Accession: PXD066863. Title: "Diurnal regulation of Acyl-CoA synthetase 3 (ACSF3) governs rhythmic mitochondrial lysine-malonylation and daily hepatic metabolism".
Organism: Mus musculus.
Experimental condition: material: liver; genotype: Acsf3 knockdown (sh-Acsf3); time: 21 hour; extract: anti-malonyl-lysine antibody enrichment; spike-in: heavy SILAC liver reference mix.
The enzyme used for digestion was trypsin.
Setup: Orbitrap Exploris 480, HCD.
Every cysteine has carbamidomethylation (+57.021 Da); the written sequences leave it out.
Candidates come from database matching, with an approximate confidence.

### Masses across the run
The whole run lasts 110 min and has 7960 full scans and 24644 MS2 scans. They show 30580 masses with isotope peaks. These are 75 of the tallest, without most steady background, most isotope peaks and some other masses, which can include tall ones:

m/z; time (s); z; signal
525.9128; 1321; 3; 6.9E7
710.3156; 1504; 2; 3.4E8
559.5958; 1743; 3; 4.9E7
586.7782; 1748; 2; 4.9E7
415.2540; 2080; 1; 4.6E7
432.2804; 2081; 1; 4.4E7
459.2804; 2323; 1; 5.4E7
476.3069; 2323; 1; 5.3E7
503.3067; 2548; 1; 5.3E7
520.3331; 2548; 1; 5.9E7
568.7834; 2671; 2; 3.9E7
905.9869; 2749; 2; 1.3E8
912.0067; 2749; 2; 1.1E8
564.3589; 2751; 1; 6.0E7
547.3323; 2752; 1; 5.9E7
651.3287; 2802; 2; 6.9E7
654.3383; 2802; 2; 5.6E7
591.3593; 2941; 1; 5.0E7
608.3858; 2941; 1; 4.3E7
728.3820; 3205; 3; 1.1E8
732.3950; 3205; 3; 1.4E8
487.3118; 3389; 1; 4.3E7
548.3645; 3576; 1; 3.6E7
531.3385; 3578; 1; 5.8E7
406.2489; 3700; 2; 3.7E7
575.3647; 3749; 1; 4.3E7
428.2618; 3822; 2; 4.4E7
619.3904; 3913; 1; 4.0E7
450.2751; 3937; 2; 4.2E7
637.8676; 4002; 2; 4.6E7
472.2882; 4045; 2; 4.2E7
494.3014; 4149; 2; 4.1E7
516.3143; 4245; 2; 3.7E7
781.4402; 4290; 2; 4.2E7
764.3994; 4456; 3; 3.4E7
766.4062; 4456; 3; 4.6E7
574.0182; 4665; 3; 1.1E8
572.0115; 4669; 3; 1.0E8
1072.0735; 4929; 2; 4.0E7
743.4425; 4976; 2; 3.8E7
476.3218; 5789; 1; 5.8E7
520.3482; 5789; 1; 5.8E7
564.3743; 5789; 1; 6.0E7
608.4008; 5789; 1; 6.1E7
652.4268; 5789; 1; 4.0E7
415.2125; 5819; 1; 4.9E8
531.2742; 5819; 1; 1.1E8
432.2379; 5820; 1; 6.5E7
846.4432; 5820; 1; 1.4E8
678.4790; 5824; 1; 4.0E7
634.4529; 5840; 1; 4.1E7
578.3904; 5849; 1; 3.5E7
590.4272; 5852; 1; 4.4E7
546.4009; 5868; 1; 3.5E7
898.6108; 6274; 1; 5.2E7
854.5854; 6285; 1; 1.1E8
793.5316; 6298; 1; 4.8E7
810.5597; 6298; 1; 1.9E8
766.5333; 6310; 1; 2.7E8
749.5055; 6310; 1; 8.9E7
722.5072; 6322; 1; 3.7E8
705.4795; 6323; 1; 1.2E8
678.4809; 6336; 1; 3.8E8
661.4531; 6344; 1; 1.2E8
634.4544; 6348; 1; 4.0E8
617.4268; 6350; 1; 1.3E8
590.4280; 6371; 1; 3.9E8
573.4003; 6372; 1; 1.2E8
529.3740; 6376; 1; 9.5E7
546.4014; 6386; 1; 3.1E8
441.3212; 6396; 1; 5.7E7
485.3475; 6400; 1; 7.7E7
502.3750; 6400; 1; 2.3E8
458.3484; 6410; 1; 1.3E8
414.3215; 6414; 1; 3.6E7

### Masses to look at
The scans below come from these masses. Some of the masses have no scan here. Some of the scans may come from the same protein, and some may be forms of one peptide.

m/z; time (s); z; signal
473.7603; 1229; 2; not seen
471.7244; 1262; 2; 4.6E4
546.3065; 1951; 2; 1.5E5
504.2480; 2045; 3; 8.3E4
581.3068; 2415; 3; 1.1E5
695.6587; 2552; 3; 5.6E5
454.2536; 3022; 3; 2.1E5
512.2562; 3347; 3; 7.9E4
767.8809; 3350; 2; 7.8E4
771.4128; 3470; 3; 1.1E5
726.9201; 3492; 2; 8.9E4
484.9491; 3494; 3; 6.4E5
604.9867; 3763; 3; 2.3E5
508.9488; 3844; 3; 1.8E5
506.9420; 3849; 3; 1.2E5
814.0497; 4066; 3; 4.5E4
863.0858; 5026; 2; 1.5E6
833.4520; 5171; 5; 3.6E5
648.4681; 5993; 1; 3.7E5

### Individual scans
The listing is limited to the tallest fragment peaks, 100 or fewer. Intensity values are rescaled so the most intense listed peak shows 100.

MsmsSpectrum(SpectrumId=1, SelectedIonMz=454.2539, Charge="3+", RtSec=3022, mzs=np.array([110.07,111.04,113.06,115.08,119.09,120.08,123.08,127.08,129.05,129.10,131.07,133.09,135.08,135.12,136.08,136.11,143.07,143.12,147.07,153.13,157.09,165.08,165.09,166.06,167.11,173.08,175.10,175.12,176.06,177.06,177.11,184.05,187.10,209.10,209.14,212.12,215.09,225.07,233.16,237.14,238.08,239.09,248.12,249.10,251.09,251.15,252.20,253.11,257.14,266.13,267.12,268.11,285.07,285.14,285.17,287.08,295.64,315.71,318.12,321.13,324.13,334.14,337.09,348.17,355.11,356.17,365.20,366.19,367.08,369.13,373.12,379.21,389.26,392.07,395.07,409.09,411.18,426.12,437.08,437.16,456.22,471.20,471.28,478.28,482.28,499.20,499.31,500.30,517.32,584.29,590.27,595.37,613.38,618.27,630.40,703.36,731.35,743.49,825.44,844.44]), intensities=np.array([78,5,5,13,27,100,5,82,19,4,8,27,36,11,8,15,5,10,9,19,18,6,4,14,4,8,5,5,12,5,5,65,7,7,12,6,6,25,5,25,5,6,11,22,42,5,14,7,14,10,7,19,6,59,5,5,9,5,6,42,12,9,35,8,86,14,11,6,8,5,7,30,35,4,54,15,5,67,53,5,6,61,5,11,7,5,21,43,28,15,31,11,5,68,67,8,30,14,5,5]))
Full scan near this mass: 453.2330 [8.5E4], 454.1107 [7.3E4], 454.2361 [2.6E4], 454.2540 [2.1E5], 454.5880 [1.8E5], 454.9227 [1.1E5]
Peaks accounted for: 110.07 is imm H; 120.08 is imm F; 135.12 is y1-H2O; 136.11 is y1-NH3; 143.07 is b2++; 153.13 is y1; 252.20 is y2; 257.14 is a2; 267.12 is b2-H2O; 285.14 is b2; 315.71 is y5++; 324.13 is internal HAD; 334.14 is internal ADF; 356.17 is b3; 365.20 is internal QHV; 379.21 is internal LQH; 389.26 is y3; 471.20 is b4; 478.28 is internal LQHV; 499.31 is y4-H2O; 500.30 is y4-NH3; 517.32 is y4; 590.27 is a5; 613.38 is y5-NH3; 618.27 is b5; 630.40 is y5; 731.35 is b6; 743.49 is y6; 844.44 is b7
Peptide call: FHADFLLQHVK[+6.0201] (very high)
Source protein: Serine hydrolase BPHL (Bphl, Q8R164)

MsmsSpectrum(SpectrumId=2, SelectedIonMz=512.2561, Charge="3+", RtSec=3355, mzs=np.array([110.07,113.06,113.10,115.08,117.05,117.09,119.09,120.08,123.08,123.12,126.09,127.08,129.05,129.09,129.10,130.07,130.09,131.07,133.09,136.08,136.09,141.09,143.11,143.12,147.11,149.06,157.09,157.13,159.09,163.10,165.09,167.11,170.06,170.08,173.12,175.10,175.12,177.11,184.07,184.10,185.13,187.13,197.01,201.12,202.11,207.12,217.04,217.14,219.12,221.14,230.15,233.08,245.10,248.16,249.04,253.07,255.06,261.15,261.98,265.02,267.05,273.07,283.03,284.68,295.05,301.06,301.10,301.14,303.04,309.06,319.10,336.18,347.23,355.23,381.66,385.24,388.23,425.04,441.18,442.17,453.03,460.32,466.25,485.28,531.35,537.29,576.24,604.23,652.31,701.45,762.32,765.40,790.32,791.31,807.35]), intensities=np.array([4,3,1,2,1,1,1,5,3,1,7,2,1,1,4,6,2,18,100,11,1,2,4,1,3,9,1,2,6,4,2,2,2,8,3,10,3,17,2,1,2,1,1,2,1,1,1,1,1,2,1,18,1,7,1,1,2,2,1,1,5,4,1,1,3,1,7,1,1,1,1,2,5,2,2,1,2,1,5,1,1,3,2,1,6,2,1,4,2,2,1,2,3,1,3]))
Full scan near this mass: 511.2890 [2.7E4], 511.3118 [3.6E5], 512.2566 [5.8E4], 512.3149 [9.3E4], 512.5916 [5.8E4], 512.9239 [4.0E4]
Peaks accounted for: 110.07 is imm H; 129.10 is y1-H2O; 130.09 is y1-NH3; 136.08 is imm Y; 147.11 is y1; 159.09 is imm W; 230.15 is y2-H2O; 248.16 is y2; 347.23 is y3; 441.18 is b4; 460.32 is y4; 531.35 is y5; 576.24 is a5; 604.23 is b5; 762.32 is a6; 790.32 is b6
Peptide call: STHDYWK[+86.0004]ALVTK (high)
Source protein: Inorganic pyrophosphatase (Ppa1, Q9D819)

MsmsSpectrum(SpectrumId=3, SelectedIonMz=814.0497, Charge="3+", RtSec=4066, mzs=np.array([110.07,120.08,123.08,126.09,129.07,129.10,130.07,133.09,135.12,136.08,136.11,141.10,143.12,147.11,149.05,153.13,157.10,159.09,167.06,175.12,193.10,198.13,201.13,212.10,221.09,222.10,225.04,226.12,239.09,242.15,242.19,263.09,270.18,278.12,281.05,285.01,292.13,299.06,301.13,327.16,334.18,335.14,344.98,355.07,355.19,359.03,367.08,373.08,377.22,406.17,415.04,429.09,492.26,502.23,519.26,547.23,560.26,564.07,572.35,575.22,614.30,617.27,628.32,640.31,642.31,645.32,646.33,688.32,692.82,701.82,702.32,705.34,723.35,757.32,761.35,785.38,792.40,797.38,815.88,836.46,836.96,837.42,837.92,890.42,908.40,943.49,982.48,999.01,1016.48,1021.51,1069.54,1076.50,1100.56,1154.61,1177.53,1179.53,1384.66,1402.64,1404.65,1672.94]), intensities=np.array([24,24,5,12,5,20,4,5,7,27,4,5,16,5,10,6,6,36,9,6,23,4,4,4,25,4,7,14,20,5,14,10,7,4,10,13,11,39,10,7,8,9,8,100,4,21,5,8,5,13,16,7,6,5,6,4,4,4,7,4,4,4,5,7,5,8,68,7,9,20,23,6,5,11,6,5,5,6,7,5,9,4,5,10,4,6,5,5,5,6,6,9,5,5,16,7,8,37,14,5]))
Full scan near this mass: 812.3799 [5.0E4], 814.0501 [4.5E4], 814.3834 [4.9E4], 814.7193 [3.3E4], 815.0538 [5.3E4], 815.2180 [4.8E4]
Peaks accounted for: 110.07 is imm H; 135.12 is y1-H2O; 136.08 is imm Y; 136.11 is y1-NH3; 153.13 is y1; 159.09 is imm W; 193.10 is a2; 242.15 is internal GAI; 292.13 is internal YGA; 327.16 is internal PQT; 334.18 is b3; 335.14 is internal NYG; 355.19 is y3; 406.17 is internal NYGA; 492.26 is y4; 617.27 is b5-NH3; 628.32 is y6-H2O; 646.33 is y6; 692.82 is y12-H2O++; 701.82 is y12++; 702.32 is y12++ iso1; 757.32 is internal PQTWED; 761.35 is y7; 908.40 is b8-NH3; 1177.53 is y10; 1402.64 is y12
Peptide call: GYIWNYGAIPQTWEDPGHSDK[+6.0201] (high)
Source protein: Inorganic pyrophosphatase (Ppa1, Q9D819)

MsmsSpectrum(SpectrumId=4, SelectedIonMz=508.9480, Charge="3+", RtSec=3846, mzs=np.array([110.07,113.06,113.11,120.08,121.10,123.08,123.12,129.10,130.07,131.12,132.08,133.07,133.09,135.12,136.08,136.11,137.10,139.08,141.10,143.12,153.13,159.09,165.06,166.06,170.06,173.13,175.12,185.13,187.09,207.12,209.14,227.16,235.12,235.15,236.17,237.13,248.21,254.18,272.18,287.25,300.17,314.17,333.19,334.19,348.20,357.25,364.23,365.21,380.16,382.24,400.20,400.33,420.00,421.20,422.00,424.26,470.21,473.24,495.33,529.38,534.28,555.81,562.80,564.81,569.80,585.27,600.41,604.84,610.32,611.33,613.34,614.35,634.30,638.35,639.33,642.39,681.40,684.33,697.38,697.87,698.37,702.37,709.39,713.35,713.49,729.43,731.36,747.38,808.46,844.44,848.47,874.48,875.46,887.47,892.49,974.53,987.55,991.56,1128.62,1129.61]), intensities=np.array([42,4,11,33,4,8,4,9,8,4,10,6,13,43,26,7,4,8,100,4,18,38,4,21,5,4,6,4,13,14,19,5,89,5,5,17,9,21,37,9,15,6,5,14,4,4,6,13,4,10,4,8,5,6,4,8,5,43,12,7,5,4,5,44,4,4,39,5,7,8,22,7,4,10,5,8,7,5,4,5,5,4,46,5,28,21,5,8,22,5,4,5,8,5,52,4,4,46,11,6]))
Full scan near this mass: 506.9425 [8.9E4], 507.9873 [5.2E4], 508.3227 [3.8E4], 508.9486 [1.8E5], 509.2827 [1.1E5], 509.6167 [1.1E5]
Peaks accounted for: 110.07 is imm H; 120.08 is imm F; 135.12 is y1-H2O; 136.08 is imm Y; 136.11 is y1-NH3; 153.13 is y1; 159.09 is imm W; 236.17 is y2-H2O; 254.18 is y2; 272.18 is a2; 300.17 is b2; 334.19 is internal PHV; 364.23 is y3-H2O; 365.21 is y6++; 382.24 is y3; 421.20 is internal WPH; 495.33 is y4; 534.28 is b4; 555.81 is y9-H2O++; 564.81 is y9++; 613.34 is y10++; 642.39 is y5; 697.38 is y11-H2O++; 697.87 is y11-NH3++; 698.37 is y11-NH3++ iso1; 729.43 is y6; 874.48 is y7-H2O; 875.46 is y7-NH3; 892.49 is y7; 974.53 is y8-NH3; 991.56 is y8; 1128.62 is y9
Peptide call: IWPHVYSFLQTK[+6.0201] (very high)
Source protein: GTP:AMP phosphotransferase AK3, mitochondrial (Ak3, Q9WTP7)

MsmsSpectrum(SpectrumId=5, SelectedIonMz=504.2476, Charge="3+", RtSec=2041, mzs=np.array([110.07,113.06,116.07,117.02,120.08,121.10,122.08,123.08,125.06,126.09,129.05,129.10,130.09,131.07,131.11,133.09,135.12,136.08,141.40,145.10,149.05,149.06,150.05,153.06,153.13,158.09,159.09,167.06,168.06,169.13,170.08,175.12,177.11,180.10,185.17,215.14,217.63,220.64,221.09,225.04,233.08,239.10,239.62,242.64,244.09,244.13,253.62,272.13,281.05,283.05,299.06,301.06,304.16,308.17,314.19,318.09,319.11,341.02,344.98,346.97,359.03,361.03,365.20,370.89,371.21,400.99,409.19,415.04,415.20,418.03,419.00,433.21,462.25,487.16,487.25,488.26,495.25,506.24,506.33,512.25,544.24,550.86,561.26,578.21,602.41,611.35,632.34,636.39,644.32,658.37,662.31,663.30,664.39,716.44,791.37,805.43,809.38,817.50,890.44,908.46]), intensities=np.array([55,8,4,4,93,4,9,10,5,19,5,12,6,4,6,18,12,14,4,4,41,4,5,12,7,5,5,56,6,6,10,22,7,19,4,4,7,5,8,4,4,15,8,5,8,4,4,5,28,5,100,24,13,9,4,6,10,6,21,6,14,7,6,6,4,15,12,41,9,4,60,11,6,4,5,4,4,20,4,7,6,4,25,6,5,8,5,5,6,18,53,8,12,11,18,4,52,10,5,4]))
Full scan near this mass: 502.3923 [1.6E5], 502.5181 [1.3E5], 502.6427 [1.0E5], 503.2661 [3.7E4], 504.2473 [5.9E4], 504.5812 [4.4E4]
Peaks accounted for: 110.07 is imm H; 120.08 is imm F; 158.09 is y1-NH3; 175.12 is y1; 253.62 is b4++; 272.13 is y4-H2O++; 304.16 is y2; 409.19 is b3; 433.21 is y3; 506.24 is b4; 544.24 is y4-NH3; 561.26 is y4; 662.31 is y5; 791.37 is y6-H2O; 809.38 is y6; 890.44 is y7-H2O; 908.46 is y7
Peptide call: HK[+86.0004]GPPVFTQEER (very high)
Source protein: Ethanolamine-phosphate cytidylyltransferase (Pcyt2, Q922E4)

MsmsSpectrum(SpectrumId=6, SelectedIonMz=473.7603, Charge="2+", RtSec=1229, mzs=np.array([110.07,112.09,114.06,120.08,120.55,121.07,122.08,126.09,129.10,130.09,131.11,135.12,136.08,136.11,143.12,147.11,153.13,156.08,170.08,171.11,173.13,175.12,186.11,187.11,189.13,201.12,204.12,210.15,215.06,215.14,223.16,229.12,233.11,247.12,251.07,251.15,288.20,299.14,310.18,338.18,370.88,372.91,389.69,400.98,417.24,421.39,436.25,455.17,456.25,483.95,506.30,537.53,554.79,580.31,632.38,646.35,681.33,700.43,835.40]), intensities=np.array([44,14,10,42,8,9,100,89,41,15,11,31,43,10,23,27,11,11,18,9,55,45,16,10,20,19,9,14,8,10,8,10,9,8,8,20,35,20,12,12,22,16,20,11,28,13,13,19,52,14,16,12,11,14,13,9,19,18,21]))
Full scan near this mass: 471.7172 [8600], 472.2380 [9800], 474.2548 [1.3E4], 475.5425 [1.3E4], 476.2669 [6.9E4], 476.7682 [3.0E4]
Peaks accounted for: 110.07 is imm H; 135.12 is y1-H2O; 136.11 is y1-NH3; 153.13 is y1; 210.15 is y2; 223.16 is a2; 251.15 is b2; 436.25 is y4
Peptide call: LHLM[+15.9949]PEGK[+6.0201] (low)
Source protein: Serine hydrolase BPHL (Bphl, Q8R164), if the peptide is right

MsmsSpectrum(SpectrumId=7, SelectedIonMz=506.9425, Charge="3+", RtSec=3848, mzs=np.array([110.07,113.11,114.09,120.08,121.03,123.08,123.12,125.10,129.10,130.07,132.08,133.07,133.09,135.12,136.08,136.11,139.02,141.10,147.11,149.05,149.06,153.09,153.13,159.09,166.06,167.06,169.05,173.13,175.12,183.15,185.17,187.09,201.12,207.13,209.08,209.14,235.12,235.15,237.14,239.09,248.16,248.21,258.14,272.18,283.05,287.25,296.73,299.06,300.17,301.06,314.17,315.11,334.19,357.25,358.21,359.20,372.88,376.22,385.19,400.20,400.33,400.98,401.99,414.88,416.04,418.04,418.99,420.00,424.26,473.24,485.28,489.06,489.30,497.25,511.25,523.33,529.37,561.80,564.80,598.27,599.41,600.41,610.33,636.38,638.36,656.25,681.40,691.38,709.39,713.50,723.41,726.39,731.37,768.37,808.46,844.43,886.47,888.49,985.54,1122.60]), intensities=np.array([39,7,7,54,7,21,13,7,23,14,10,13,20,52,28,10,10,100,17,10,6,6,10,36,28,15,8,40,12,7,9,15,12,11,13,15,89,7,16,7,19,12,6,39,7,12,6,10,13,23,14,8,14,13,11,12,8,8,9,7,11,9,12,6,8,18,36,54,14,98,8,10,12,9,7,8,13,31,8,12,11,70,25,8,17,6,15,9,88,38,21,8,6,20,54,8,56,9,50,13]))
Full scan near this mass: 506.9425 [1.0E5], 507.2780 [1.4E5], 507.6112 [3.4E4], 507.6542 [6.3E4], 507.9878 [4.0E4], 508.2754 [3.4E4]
Against scan 4, this peptide measures about 6.02 Da lighter. The peaks in common include that scan's b2. Moved by the same mass: that scan's y1 to 147.11, y2 to 248.16, y3 to 376.22, y4 to 489.30, y5 to 636.38.
Peaks accounted for: 110.07 is imm H; 120.08 is imm F; 129.10 is y1-H2O; 136.08 is imm Y; 147.11 is y1; 159.09 is imm W; 248.16 is y2; 272.18 is a2; 300.17 is b2; 334.19 is internal PHV; 358.21 is y3-H2O; 359.20 is y3-NH3; 376.22 is y3; 400.20 is internal HVY; 489.30 is y4; 497.25 is internal PHVY; 511.25 is internal YSFL; 561.80 is y9++; 610.33 is y10++; 636.38 is y5; 723.41 is y6; 886.47 is y7; 985.54 is y8; 1122.60 is y9
Peptide call: IWPHVYSFLQTK (very high)
Source protein: GTP:AMP phosphotransferase AK3, mitochondrial (Ak3, Q9WTP7)

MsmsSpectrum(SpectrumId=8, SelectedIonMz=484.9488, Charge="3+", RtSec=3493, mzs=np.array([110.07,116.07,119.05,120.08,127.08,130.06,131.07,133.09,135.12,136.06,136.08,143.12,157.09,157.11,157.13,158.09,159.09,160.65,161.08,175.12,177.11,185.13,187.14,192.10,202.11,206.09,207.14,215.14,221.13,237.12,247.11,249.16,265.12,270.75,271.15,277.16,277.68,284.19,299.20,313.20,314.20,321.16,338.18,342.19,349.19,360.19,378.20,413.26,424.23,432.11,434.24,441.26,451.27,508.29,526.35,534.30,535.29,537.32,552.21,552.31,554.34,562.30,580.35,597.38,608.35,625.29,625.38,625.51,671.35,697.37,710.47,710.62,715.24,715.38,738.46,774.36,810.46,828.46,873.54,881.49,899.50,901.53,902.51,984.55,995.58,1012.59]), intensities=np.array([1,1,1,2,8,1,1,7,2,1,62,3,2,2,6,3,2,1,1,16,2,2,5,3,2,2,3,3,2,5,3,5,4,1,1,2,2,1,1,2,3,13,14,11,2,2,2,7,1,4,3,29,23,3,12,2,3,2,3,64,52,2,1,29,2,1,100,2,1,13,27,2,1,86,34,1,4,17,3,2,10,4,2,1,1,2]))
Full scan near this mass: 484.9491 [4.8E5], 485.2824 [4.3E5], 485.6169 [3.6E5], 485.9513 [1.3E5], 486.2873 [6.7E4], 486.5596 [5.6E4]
Peaks accounted for: 127.08 is b2-H2O++; 136.08 is imm Y; 157.11 is y1-H2O; 157.13 is internal LA-CO; 158.09 is y1-NH3; 161.08 is y2-NH3++; 175.12 is y1; 185.13 is internal LA; 187.14 is internal TI-CO; 215.14 is internal TI; 221.13 is b4++; 237.12 is internal YT-CO; 247.11 is internal YT-H2O; 249.16 is internal IY-CO; 265.12 is internal YT; 271.15 is b2; 277.16 is internal IY; 277.68 is b5++; 313.20 is b6++; 314.20 is a3; 321.16 is y2-NH3; 338.18 is y2; 342.19 is b3; 349.19 is y5-H2O++; 360.19 is internal IYT-H2O; 378.20 is internal IYT; 413.26 is a4; 424.23 is b4-NH3; 434.24 is y3-NH3; 441.26 is b4; 451.27 is y3; 526.35 is a5; 534.30 is y4-H2O; 535.29 is y4-NH3; 537.32 is b5-NH3; 552.31 is y4; 554.34 is b5; 597.38 is a6; 608.35 is b6-NH3; 625.38 is b6; 697.37 is y5-H2O; 710.47 is a7; 715.38 is y5; 738.46 is b7; 810.46 is y6-H2O; 828.46 is y6; 881.49 is y7-H2O; 899.50 is y7; 901.53 is b8; 1012.59 is y8
Peptide call: RNAVLAIYTIYR (very high)
Source protein: Coatomer subunit beta (Copb1, Q9JIF7)

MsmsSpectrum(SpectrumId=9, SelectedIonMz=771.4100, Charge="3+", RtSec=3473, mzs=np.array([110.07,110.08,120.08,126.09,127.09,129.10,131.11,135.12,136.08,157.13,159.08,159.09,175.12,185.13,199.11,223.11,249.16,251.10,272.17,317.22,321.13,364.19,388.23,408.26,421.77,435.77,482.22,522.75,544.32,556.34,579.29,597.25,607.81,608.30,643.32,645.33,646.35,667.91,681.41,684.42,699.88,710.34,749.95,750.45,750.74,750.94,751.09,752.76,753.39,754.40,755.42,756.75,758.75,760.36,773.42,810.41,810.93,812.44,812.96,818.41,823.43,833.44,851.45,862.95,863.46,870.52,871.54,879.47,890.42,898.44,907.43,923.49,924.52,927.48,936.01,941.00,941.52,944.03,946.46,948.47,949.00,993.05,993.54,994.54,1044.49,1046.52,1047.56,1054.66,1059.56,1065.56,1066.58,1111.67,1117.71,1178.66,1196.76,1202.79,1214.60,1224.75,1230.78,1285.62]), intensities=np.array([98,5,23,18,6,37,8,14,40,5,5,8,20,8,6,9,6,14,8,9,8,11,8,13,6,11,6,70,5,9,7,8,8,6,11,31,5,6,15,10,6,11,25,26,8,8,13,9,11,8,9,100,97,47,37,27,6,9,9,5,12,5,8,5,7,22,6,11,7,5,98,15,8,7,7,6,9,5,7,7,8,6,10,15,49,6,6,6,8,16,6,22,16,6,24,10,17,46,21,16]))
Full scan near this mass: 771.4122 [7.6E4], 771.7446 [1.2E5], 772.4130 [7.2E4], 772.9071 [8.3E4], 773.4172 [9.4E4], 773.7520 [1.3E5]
Peaks accounted for: 110.07 is imm H; 120.08 is imm F; 136.08 is imm Y; 157.13 is a2; 175.12 is y1; 185.13 is b2; 388.23 is y3; 522.75 is y8++; 544.32 is internal PYVIA; 579.29 is y9++; 607.81 is y10++; 643.32 is y11++; 645.33 is y5; 760.36 is y6; 879.47 is y15++; 907.43 is y7; 949.00 is y16-NH3++; 1044.49 is y8; 1214.60 is y10; 1285.62 is y11
Peptide call: LAK[+86.0004]RPYVIAGLHFDQEVNR (very high)
Source protein: Ethanolamine-phosphate cytidylyltransferase (Pcyt2, Q922E4)

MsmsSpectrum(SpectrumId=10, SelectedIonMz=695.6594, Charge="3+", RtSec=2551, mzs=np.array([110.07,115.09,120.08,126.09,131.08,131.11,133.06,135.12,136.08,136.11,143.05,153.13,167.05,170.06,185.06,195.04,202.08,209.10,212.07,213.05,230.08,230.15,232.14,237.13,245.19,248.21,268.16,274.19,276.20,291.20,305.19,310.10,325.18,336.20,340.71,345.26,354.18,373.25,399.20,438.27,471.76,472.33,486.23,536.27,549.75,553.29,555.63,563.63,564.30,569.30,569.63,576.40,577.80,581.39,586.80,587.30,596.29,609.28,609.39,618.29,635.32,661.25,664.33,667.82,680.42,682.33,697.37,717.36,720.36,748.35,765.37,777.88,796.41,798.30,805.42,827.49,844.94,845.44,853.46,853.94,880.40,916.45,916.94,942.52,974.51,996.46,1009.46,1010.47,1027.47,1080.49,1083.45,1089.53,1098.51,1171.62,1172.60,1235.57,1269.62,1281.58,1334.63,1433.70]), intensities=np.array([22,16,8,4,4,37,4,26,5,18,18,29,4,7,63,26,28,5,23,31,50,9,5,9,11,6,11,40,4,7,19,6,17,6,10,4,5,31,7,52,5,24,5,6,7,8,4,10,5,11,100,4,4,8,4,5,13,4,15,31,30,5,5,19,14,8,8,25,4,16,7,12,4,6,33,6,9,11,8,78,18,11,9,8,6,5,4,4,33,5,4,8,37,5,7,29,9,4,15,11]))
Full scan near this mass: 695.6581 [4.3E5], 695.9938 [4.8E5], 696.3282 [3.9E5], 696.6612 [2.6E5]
Peaks accounted for: no assignments
Peptide call: unidentified

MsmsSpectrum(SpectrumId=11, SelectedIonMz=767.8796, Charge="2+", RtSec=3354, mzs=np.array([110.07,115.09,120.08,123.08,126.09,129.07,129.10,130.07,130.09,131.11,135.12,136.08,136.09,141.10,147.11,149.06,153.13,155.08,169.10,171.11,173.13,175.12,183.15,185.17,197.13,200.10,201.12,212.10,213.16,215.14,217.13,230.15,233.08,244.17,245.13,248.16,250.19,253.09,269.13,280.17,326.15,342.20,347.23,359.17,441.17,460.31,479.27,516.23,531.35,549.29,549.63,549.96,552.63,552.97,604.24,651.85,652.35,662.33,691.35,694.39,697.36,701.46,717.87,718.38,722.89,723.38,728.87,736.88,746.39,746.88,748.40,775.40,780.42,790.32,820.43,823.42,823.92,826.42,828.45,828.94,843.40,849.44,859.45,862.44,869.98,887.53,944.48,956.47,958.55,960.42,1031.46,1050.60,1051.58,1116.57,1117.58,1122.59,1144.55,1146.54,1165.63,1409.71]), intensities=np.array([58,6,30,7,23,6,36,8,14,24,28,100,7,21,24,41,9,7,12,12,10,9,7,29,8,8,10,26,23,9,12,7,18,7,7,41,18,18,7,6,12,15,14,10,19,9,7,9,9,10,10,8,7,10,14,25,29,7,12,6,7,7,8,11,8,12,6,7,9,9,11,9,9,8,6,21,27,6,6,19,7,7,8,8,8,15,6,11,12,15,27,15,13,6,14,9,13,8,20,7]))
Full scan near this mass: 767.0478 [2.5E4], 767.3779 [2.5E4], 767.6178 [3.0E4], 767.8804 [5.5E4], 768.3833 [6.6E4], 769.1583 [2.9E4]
The same neutral mass as scan 2, at another charge and at about the same time. Recurring here: scan 2's b4, b5, b6, y1, y2, y3, y4 and y5.
Peaks accounted for: 110.07 is imm H; 129.10 is y1-H2O; 130.09 is y1-NH3; 136.08 is imm Y; 147.11 is y1; 230.15 is y2-H2O; 248.16 is y2; 326.15 is b3; 347.23 is y3; 441.17 is b4; 460.31 is y4; 531.35 is y5; 604.24 is b5; 790.32 is b6
Peptide call: STHDYWK[+86.0004]ALVTK (very high)
Source protein: Inorganic pyrophosphatase (Ppa1, Q9D819)

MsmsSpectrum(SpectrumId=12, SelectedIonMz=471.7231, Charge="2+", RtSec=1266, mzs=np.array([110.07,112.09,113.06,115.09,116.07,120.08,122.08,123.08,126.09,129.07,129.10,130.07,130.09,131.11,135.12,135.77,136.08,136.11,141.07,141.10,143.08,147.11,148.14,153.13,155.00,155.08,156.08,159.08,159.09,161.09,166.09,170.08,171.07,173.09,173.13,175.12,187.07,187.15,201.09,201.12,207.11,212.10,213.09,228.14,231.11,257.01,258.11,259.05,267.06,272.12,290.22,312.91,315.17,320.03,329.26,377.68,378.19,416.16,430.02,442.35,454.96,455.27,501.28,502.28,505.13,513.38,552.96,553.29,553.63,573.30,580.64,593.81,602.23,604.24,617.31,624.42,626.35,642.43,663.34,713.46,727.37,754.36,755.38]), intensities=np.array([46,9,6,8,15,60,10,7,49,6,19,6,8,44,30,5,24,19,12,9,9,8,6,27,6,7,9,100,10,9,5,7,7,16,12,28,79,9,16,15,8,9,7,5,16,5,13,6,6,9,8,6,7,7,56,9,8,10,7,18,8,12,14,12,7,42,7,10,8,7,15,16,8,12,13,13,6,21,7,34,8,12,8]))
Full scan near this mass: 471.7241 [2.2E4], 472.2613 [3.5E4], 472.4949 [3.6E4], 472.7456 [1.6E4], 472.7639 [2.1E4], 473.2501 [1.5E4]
Peaks accounted for: 110.07 is imm H; 135.12 is y1-H2O; 136.08 is imm Y; 136.11 is y1-NH3; 153.13 is y1; 159.09 is imm W; 161.09 is a2; 377.68 is y5++; 502.28 is y3; 604.24 is b5; 617.31 is y4; 754.36 is y5
Peptide call: STHDYWK[+6.0201] (high)
Source protein: Inorganic pyrophosphatase (Ppa1, Q9D819)

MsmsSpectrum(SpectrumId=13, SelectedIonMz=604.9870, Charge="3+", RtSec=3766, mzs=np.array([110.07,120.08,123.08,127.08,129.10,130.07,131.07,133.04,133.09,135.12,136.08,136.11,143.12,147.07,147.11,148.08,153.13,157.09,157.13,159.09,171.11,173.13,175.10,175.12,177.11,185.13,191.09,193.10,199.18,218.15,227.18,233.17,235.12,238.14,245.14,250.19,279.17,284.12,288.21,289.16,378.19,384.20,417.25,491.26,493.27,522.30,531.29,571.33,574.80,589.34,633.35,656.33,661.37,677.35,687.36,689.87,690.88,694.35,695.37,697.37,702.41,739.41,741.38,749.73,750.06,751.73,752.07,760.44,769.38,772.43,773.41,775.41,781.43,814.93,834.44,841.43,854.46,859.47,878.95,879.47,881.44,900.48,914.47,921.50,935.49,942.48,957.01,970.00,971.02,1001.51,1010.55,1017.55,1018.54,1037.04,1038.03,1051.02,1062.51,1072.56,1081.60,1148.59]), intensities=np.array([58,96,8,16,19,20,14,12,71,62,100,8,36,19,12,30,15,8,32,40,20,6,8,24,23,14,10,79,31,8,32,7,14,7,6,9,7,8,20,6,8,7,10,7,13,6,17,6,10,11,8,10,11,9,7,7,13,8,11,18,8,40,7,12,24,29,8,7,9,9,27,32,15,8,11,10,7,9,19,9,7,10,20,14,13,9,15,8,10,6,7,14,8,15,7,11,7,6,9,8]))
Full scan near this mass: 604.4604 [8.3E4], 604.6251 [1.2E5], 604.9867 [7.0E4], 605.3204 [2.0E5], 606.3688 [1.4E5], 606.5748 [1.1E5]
Peaks accounted for: 110.07 is imm H; 120.08 is imm F; 135.12 is y1-H2O; 136.08 is imm Y; 136.11 is y1-NH3; 153.13 is y1; 157.13 is a2; 185.13 is b2; 250.19 is y2; 522.30 is y5; 574.80 is y11++; 656.33 is y12++; 741.38 is y14++; 859.47 is y8; 1017.55 is y10; 1148.59 is y11
Peptide call: ALFGLYMSASHIASNPK[+6.0201] (high)
Source protein: ER membrane protein complex subunit 2 (Emc2, Q9CRD2)

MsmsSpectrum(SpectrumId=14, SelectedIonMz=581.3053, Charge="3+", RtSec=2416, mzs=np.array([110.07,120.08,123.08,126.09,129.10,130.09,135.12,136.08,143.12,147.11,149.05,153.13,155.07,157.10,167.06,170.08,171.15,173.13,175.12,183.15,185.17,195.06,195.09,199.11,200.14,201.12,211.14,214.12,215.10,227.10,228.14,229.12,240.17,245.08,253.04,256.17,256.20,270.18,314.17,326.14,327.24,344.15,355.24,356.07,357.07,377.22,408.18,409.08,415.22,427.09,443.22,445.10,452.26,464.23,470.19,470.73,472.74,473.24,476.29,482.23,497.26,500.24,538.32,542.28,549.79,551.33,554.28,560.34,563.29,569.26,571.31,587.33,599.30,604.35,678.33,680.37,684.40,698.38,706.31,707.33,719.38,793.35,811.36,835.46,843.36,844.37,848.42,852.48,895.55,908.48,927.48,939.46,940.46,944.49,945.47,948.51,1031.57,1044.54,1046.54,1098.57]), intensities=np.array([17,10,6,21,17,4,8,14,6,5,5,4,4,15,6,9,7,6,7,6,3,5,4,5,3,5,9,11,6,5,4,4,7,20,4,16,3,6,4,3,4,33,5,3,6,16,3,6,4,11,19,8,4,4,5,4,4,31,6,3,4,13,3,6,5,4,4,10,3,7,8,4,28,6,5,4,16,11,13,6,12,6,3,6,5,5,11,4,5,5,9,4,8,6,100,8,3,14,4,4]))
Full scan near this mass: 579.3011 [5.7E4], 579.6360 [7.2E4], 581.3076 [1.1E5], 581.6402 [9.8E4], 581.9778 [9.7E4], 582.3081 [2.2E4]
Peaks accounted for: 110.07 is imm H; 129.10 is a2; 135.12 is y1-H2O; 153.13 is y1; 157.10 is b2; 240.17 is y2; 256.17 is b3; 314.17 is internal VVD; 326.14 is internal VDE-H2O; 327.24 is a4; 344.15 is internal VDE; 355.24 is b4; 377.22 is y3; 443.22 is internal VVDE; 452.26 is b5-H2O; 464.23 is y8-H2O++; 470.19 is internal PEDQ; 473.24 is y8++; 476.29 is y4; 569.26 is internal PEDQV; 571.31 is a6; 587.33 is y5-NH3; 599.30 is b6; 604.35 is y5; 680.37 is b7-H2O; 698.38 is b7; 706.31 is internal PEDQVH; 719.38 is y6; 848.42 is y7; 927.48 is y8-H2O; 945.47 is y8; 1044.54 is y9
Peptide call: VGVVDEVVPEDQVHSK[+6.0201] (very high)
Source protein: Enoyl-CoA delta isomerase 1, mitochondrial (Eci1, P42125)

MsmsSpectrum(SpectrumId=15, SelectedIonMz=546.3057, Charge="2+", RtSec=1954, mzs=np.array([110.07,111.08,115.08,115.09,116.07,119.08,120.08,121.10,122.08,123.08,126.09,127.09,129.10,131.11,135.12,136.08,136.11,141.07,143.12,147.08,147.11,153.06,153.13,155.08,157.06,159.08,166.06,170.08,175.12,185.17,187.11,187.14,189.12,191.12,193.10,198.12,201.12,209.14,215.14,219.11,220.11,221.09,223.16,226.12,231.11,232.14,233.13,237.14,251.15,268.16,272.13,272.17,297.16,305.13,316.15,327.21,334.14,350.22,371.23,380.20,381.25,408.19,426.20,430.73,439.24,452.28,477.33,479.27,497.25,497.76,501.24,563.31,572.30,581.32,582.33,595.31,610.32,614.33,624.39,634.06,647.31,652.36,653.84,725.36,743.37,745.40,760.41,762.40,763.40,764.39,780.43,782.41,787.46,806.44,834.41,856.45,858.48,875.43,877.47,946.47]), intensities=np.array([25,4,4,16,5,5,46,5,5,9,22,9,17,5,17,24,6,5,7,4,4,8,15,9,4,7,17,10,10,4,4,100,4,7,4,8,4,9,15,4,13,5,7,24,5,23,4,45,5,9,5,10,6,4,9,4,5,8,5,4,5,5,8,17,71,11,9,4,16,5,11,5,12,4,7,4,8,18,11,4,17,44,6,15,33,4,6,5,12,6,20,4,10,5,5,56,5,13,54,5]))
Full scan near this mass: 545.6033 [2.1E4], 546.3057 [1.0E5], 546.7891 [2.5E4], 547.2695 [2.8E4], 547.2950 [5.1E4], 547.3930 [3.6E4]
Peaks accounted for: 135.12 is y1-H2O; 136.11 is y1-NH3; 153.13 is y1; 187.14 is a2; 215.14 is b2; 268.16 is y2; 297.16 is internal PQA; 381.25 is y3; 426.20 is internal PQAE; 430.73 is y8-NH3++; 439.24 is y8++; 452.28 is y4; 563.31 is y5-H2O; 581.32 is y5; 610.32 is internal PQAEAL; 652.36 is y6; 763.40 is y7-NH3; 780.43 is y7; 806.44 is b8-H2O; 877.47 is y8
Peptide call: TLPQAEALDK[+6.0201] (very high)
Source protein: GTP:AMP phosphotransferase AK3, mitochondrial (Ak3, Q9WTP7)

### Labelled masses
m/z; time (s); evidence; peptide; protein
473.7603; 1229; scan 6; LHLM[+15.9949]PEGK[+6.0201] (only a guess); Bphl, if the peptide is right
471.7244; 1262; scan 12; STHDYWK[+6.0201]; Ppa1
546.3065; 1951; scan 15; TLPQAEALDK[+6.0201]; Ak3
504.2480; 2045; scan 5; HK[+86.0004]GPPVFTQEER; Pcyt2
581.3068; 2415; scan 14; VGVVDEVVPEDQVHSK[+6.0201]; Eci1
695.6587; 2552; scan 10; unlabelled; -
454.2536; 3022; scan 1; FHADFLLQHVK[+6.0201]; Bphl
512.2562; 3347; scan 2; STHDYWK[+86.0004]ALVTK; Ppa1
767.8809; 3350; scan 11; STHDYWK[+86.0004]ALVTK; Ppa1
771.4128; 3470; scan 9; LAK[+86.0004]RPYVIAGLHFDQEVNR; Pcyt2
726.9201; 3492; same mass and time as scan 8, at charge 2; RNAVLAIYTIYR; Copb1
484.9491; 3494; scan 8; RNAVLAIYTIYR; Copb1
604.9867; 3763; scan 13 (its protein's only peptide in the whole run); ALFGLYMSASHIASNPK[+6.0201]; Emc2 (rests on one peptide)
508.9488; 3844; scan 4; IWPHVYSFLQTK[+6.0201]; Ak3
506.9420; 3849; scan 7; IWPHVYSFLQTK; Ak3
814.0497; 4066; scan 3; GYIWNYGAIPQTWEDPGHSDK[+6.0201]; Ppa1
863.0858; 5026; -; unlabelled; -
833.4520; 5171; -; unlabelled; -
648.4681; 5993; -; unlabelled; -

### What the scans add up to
- Scans 2, 3, 11 and 12: 3 peptides of Inorganic pyrophosphatase (Ppa1, Q9D819). These scans cover residues 89-109 and 222-233 of its 289 residues.
- Scans 4, 7 and 15: 2 peptides of GTP:AMP phosphotransferase AK3, mitochondrial (Ak3, Q9WTP7). These scans cover residues 95-104 and 204-215 of its 227 residues.
- Scans 5 and 9: 2 peptides of Ethanolamine-phosphate cytidylyltransferase (Pcyt2, Q922E4). These scans cover residues 65-76 and 257-275 of its 404 residues.